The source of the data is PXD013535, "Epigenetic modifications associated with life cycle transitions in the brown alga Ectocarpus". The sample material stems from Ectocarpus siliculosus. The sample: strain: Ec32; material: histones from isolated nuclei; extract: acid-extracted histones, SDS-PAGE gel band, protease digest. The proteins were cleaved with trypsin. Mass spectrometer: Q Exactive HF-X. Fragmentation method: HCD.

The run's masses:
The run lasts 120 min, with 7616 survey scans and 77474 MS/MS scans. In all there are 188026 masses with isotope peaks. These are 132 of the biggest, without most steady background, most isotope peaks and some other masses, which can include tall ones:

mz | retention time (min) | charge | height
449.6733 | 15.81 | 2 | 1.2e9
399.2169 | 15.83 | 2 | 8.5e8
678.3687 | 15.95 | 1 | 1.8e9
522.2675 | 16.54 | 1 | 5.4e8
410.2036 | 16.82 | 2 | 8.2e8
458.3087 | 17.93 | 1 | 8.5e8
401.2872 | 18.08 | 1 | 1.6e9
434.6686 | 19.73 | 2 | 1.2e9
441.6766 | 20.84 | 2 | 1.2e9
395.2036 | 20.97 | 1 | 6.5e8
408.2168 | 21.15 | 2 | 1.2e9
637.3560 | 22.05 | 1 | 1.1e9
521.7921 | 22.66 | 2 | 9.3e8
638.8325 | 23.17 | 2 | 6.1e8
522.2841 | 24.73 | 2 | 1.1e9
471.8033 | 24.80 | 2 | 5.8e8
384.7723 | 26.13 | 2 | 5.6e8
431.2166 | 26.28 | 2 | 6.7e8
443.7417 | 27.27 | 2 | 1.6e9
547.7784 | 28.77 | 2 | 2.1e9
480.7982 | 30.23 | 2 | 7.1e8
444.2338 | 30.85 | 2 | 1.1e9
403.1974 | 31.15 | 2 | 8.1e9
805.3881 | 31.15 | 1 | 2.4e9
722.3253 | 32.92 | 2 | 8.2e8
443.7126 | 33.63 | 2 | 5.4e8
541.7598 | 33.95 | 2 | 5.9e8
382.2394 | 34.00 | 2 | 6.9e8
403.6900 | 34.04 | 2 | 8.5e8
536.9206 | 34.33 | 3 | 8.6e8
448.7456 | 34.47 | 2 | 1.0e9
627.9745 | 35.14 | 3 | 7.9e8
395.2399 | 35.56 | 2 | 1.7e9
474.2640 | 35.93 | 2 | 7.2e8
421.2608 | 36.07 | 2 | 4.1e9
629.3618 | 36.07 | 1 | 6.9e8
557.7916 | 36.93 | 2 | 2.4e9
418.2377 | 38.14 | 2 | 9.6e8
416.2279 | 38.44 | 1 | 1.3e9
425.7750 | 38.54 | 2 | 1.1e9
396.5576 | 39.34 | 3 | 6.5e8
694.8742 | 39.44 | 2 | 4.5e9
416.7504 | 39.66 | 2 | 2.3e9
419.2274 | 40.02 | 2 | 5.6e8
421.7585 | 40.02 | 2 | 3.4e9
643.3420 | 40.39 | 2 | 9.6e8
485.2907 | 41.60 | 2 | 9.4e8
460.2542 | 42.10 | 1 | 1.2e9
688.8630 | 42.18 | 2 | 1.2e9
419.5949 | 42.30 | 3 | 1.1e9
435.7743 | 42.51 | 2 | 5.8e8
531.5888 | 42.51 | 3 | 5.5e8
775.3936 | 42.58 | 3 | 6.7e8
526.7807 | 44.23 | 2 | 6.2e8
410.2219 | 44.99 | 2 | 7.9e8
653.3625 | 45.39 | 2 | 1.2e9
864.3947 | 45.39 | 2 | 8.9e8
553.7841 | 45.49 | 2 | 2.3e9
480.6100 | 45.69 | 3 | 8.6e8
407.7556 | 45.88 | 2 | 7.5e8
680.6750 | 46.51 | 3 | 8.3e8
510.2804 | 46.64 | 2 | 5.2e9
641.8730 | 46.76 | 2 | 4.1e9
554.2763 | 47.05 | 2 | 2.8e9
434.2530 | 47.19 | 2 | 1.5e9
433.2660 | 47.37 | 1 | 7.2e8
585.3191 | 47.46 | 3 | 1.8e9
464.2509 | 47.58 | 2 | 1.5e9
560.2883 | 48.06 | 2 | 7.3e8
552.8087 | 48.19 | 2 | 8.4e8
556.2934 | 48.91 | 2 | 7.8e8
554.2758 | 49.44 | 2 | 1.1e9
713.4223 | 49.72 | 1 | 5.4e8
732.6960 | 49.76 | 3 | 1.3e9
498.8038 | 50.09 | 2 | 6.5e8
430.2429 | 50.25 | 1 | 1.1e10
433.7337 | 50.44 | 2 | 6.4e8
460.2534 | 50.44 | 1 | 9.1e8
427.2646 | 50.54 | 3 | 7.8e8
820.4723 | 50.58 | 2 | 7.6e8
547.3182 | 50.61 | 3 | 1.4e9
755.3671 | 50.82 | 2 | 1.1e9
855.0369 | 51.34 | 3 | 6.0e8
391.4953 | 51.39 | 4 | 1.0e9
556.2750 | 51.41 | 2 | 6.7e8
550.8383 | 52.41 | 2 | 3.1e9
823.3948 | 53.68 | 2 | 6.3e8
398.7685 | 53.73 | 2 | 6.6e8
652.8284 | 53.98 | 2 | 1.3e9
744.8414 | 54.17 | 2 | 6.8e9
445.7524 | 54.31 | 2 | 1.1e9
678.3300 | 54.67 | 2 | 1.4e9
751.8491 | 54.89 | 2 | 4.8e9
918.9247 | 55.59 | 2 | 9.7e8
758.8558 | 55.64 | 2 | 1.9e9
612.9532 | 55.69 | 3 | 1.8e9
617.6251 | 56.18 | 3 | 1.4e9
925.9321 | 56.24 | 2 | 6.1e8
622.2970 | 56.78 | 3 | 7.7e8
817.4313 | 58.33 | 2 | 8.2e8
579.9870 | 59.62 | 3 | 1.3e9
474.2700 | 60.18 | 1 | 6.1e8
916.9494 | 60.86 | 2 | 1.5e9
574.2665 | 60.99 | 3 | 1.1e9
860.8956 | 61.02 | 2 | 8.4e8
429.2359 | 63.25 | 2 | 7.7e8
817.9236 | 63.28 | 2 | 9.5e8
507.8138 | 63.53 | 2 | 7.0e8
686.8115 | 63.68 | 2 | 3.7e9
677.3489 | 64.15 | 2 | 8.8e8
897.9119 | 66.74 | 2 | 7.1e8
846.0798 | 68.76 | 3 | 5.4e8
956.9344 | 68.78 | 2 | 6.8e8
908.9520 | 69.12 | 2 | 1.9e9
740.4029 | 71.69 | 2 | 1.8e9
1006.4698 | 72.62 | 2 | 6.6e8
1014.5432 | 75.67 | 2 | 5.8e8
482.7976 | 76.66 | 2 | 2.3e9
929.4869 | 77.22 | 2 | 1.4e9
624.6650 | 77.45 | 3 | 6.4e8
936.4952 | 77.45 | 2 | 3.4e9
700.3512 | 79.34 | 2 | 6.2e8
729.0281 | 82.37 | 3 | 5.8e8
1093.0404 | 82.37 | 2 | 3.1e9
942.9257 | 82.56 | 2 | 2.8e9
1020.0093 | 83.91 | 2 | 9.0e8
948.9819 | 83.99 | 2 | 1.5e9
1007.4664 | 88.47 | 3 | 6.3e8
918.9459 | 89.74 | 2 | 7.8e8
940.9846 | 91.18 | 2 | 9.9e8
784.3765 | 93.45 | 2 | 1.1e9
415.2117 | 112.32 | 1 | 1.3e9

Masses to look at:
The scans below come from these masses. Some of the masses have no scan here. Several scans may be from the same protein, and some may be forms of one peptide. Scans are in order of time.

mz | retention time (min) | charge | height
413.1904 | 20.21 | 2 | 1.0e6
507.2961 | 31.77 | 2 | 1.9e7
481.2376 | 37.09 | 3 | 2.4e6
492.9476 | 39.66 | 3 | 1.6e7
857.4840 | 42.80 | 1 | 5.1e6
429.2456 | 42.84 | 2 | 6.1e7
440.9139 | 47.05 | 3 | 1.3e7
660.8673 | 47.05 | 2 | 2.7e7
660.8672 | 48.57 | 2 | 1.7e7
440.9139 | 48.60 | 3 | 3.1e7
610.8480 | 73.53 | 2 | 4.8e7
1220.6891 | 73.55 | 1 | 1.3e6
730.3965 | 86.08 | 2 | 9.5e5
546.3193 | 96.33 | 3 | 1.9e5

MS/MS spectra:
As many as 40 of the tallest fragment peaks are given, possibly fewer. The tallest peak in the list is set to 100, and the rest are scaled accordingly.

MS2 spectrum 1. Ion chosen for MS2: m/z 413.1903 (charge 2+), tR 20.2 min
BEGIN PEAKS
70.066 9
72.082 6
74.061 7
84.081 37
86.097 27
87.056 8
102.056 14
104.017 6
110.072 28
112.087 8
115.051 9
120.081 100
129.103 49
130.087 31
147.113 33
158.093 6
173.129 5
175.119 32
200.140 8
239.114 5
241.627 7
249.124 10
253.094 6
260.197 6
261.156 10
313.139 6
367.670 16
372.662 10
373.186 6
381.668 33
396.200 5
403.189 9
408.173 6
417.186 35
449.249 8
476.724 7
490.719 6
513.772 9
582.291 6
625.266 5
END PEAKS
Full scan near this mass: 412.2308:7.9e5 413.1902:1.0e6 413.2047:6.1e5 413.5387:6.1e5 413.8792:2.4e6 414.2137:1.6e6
Interpreted peaks:
147.113 → y1 +K
261.156 → y3 +GG
582.291 → y6 +SSF
115.051 → b2 +GG
129.103 → y1-18
130.087 → y1-17
87.056 → a2
84.081 → imm K-17
102.056 → imm E
120.081 → imm F
Match: GGESSFGGK
Estimated confidence: high, 99%

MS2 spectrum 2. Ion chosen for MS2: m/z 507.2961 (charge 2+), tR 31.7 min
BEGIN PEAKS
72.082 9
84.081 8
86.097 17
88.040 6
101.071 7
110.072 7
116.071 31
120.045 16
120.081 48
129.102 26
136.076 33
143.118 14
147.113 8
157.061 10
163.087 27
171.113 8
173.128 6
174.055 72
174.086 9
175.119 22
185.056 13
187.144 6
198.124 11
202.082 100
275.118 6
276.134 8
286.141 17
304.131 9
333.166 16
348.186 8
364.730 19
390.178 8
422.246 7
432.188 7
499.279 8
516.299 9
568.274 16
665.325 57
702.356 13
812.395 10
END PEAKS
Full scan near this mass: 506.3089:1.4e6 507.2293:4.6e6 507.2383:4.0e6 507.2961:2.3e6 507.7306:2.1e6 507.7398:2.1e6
Interpreted peaks:
175.119 → y1 +R
516.299 → y5
364.730 → y7^2 +LV
422.246 → y8^2 +D
171.113 → b2 +GI
286.141 → b3 +D
499.279 → y5-17
143.118 → a2
72.082 → imm V
86.097 → imm L/I
88.040 → imm D
Match: GIDLVAGGRR
Estimated confidence: fairly high, 90%

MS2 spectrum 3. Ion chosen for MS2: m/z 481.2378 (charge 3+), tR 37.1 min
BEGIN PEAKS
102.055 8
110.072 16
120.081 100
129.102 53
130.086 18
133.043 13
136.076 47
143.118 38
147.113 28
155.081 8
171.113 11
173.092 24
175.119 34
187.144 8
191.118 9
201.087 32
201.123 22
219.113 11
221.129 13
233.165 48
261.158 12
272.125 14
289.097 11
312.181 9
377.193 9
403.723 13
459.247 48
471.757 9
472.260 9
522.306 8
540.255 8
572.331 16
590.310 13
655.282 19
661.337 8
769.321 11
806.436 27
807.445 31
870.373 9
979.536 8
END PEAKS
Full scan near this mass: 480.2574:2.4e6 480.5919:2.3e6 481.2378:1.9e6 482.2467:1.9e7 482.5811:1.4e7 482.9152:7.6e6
Interpreted peaks:
175.119 → y1 +R
312.181 → y2 +H
459.247 → y3 +F
572.331 → y4 +I
377.193 → b3 +RGY
540.255 → b4 +Y
655.282 → b5 +D
769.321 → b6 +N
870.373 → b7 +T
110.072 → imm H
120.081 → imm F
136.076 → imm Y
Match: RGYYDNTIFHR
Estimated confidence: high, 99%

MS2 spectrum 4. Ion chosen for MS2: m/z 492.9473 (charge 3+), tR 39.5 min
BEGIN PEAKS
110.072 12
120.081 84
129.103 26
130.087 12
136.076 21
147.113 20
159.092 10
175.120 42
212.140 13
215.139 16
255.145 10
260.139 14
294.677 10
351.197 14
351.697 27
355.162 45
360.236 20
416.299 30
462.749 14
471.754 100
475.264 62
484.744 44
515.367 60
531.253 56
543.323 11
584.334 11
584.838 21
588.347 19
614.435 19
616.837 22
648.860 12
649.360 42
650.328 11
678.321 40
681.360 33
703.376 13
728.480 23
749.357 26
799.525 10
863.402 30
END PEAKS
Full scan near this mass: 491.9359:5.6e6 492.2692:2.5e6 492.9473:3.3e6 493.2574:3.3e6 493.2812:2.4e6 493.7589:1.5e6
Interpreted peaks:
175.120 → y1 +R
416.299 → y3 +LK
515.367 → y4 +V
614.435 → y5 +V
728.480 → y6 +N
531.253 → b5
678.321 → b6 +F
749.357 → b7 +A
863.402 → b8 +N
650.328 → a6
120.081 → imm F
Match: RTDSAFANVVLKR
Estimated confidence: high, 99%

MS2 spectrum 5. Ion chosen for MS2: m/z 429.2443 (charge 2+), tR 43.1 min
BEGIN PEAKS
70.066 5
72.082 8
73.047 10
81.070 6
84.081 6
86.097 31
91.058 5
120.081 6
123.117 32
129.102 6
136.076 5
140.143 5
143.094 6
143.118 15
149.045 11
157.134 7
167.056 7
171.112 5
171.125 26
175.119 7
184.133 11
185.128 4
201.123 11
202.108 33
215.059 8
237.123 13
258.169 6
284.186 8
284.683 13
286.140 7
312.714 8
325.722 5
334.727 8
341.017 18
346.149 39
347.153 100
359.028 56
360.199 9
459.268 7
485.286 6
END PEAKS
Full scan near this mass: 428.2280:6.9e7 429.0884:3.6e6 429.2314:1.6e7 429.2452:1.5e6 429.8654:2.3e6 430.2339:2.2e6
Relative to scan 2, this peptide measures about 156.10 Da lighter. Shared peaks include that scan's b2, b3 and y1. Moved by the same mass: that scan's y5 to 360.199 (y4 here).
Interpreted peaks:
175.119 → y1 +R
360.199 → y4 +AGG
459.268 → y5 +V
171.112 → b2 +GI
286.140 → b3 +D
143.118 → a2
72.082 → imm V
86.097 → imm L/I
Match: GIDLVAGGR
Estimated confidence: high, 98%

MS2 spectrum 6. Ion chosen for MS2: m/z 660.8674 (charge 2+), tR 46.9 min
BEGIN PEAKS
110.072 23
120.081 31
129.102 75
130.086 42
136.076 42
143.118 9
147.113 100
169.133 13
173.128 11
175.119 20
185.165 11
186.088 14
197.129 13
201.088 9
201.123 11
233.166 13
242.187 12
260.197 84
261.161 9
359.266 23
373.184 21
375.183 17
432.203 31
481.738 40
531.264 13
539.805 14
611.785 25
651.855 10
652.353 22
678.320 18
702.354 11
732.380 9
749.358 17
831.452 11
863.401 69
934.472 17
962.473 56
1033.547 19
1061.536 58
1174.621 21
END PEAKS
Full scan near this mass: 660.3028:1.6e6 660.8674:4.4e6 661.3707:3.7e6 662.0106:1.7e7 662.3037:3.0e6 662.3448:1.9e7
Compared with scan 4, the neutral mass is about 156.10 Da lighter. Recurring here: scan 4's b6, b7 and b8. Shifted by that mass: scan 4's y3 to 260.197 (y2 here), y4 to 359.266 (y3 here).
Interpreted peaks:
147.113 → y1 +K
260.197 → y2 +L
359.266 → y3 +V
373.184 → b3 +RTD
678.320 → b6 +SAF
749.358 → b7 +A
375.183 → b7^2
863.401 → b8 +N
432.203 → b8^2
962.473 → b9 +V
481.738 → b9^2
1061.536 → b10 +V
1174.621 → b11 +L
129.102 → y1-18
130.086 → y1-17
242.187 → y2-18
934.472 → a9
1033.547 → a10
652.353 → parent-17^2
186.088 → AN internal
120.081 → imm F
Match: RTDSAFANVVLK
Estimated confidence: high, 99%

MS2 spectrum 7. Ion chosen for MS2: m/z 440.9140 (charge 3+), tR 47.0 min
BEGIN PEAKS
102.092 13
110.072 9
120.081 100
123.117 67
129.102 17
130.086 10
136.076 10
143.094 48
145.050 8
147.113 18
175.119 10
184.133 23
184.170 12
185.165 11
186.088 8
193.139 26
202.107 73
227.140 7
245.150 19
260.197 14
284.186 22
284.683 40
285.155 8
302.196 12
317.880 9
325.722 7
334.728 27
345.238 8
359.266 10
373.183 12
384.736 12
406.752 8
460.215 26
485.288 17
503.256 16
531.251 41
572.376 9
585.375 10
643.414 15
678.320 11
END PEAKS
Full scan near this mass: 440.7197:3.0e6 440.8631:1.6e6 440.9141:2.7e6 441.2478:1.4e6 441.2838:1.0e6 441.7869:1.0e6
The same neutral mass as scan 6, in a different charge state and at about the same time. Shared peaks include that scan's b3, b6, y1, y2 and y3.
Interpreted peaks:
147.113 → y1 +K
260.197 → y2 +L
359.266 → y3 +V
572.376 → y5 +NV
643.414 → y6 +A
373.183 → b3 +RTD
460.215 → b4 +S
531.251 → b5 +A
678.320 → b6 +F
129.102 → y1-18
130.086 → y1-17
503.256 → a5
285.155 → ANV internal
120.081 → imm F
Match: RTDSAFANVVLK
Estimated confidence: high, 99%

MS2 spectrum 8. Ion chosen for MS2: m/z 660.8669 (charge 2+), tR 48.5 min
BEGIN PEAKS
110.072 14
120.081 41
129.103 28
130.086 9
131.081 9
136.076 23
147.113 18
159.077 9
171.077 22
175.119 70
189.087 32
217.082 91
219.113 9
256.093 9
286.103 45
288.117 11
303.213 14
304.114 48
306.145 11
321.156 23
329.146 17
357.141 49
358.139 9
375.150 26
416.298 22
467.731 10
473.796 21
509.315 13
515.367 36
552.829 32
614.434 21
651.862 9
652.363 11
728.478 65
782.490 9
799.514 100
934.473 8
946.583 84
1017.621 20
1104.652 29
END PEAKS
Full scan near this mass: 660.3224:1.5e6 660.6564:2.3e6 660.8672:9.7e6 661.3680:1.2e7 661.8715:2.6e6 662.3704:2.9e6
Against scan 4, the neutral mass is about 156.10 Da lighter. The peaks in common include that scan's y1, y3, y4, y5 and y6. Moved by the same mass: that scan's b5 to 375.150 (b4 here).
Interpreted peaks:
175.119 → y1 +R
303.213 → y2 +K
416.298 → y3 +L
515.367 → y4 +V
614.434 → y5 +V
728.478 → y6 +N
799.514 → y7 +A
946.583 → y8 +F
473.796 → y8^2
1017.621 → y9 +A
509.315 → y9^2
1104.652 → y10 +S
552.829 → y10^2
217.082 → b2 +TD
304.114 → b3 +S
375.150 → b4 +A
782.490 → y7-17
286.103 → b3-18
357.141 → b4-18
189.087 → a2
651.862 → parent-18^2
131.081 → SA-28 internal
159.077 → SA internal
219.113 → AF internal
306.145 → SAF internal
120.081 → imm F
652.363 → parent-18^2 isotope
Match: TDSAFANVVLKR
Estimated confidence: high, 99%

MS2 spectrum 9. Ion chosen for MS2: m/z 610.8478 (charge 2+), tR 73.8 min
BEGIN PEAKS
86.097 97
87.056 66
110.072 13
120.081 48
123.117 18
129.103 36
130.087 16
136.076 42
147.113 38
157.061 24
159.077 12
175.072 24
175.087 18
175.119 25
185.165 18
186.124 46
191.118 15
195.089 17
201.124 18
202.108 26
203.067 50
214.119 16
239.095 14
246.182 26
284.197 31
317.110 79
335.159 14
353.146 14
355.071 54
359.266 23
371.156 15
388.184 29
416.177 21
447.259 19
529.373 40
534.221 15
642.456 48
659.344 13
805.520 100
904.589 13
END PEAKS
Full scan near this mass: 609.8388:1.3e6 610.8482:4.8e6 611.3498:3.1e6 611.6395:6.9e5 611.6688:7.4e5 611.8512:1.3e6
Interpreted peaks:
147.113 → y1 +K
246.182 → y2 +V
359.266 → y3 +L
529.373 → y5 +GL
642.456 → y6 +L
805.520 → y7 +Y
904.589 → y8 +V
203.067 → b2 +SD
317.110 → b3 +N
416.177 → b4 +V
129.103 → y1-18
130.087 → y1-17
175.072 → a2
388.184 → a4
186.124 → NV-28 internal
214.119 → NV internal
284.197 → LGL internal
447.259 → YLGL internal
86.097 → imm L/I
87.056 → imm N
136.076 → imm Y
Match: SDNVYLGLLVK
Estimated confidence: high, 99%

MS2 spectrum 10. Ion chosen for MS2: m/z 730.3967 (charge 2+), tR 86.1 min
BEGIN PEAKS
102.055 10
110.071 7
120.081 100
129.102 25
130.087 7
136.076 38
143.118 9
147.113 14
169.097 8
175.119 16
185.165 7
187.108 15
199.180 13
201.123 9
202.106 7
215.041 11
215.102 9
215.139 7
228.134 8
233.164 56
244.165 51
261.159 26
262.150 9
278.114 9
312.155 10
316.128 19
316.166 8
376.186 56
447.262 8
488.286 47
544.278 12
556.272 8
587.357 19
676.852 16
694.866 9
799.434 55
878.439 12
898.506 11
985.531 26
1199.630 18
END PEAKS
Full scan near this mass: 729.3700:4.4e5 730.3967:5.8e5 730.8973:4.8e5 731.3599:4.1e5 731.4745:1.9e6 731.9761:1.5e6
Interpreted peaks:
147.113 → y1 +K
244.165 → y2 +P
488.286 → y4 +PF
587.357 → y5 +V
799.434 → y7 +PD
898.506 → y8 +V
985.531 → y9 +S
1199.630 → y11 +DV
261.159 → b2 +FL
376.186 → b3 +D
129.102 → y1-18
130.087 → y1-17
544.278 → b5-18
233.164 → a2
169.097 → VS-18 internal
187.108 → VS internal
215.102 → DV internal
312.155 → VPD internal
556.272 → PDVPF internal
120.081 → imm F
Match: FLDVSVPDVPFPK
Estimated confidence: high, 99%

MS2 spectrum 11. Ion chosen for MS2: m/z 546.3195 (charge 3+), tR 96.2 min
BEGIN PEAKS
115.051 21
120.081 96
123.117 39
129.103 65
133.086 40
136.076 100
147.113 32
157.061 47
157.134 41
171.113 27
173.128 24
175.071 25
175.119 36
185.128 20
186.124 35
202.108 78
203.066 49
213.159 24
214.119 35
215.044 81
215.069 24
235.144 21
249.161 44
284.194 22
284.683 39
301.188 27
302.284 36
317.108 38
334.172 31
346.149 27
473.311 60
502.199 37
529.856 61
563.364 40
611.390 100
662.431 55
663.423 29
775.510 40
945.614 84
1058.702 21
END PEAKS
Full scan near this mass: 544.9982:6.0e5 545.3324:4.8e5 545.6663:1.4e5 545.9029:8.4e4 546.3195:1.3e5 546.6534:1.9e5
Compared with scan 9, this peptide measures about 416.26 Da heavier. Recurring here: scan 9's b2 and b3. Shifted by that mass: scan 9's y1 to 563.364 (y4 here), y2 to 662.431 (y5 here), y3 to 775.510 (y6 here), y5 to 945.614 (y8 here), y6 to 1058.702 (y9 here).
Interpreted peaks:
175.119 → y1 +R
563.364 → y4 +KLF
662.431 → y5 +V
775.510 → y6 +L
945.614 → y8 +GL
473.311 → y8^2
1058.702 → y9 +L
529.856 → y9^2
611.390 → y10^2 +Y
203.066 → b2 +SD
317.108 → b3 +N
175.071 → a2
171.113 → LG internal
186.124 → NV-28 internal
213.159 → LV internal
214.119 → NV internal
284.194 → LGL internal
334.172 → YLG internal
120.081 → imm F
136.076 → imm Y
Match: SDNVYLGLLVKLFR
Estimated confidence: high, 99%

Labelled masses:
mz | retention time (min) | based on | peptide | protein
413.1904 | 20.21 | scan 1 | GGESSFGGK | Peptidyl-prolyl cis-trans isomerase (D8LDW9)
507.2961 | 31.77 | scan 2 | GIDLVAGGRR | Cytoplasmic ribosomal protein L18 (D7FML2)
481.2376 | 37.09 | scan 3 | RGYYDNTIFHR | Peptidyl-prolyl cis-trans isomerase (D8LDW9)
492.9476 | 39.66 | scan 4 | RTDSAFANVVLKR | Cytoplasmic ribosomal protein L18 (D7FML2)
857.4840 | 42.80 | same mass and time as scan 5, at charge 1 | GIDLVAGGR | Cytoplasmic ribosomal protein L18 (D7FML2)
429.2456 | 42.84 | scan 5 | GIDLVAGGR | Cytoplasmic ribosomal protein L18 (D7FML2)
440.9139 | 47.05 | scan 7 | RTDSAFANVVLK | Cytoplasmic ribosomal protein L18 (D7FML2)
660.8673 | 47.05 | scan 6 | RTDSAFANVVLK | Cytoplasmic ribosomal protein L18 (D7FML2)
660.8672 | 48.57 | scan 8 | TDSAFANVVLKR | Cytoplasmic ribosomal protein L18 (D7FML2)
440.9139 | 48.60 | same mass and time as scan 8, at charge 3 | TDSAFANVVLKR | Cytoplasmic ribosomal protein L18 (D7FML2)
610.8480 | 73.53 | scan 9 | SDNVYLGLLVK | Cytoplasmic ribosomal protein L18 (D7FML2)
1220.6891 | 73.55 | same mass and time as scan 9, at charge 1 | SDNVYLGLLVK | Cytoplasmic ribosomal protein L18 (D7FML2)
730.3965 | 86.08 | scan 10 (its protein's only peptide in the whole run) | FLDVSVPDVPFPK | UEV domain-containing protein (D8LU57) (rests on one peptide)
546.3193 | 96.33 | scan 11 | SDNVYLGLLVKLFR | Cytoplasmic ribosomal protein L18 (D7FML2)

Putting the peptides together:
- Scans 1 and 3: 2 peptides of Peptidyl-prolyl cis-trans isomerase (Esi_0128_0017, D8LDW9). These scans cover residues 40-50 and 68-76 of its 172 residues.
- Scans 2, 4, 5, 6, 7, 8, 9 and 11: 7 peptides of Cytoplasmic ribosomal protein L18 (Esi_0017_0105, D7FML2). These scans cover residues 2-11, 22-35 and 40-52 of its 192 residues.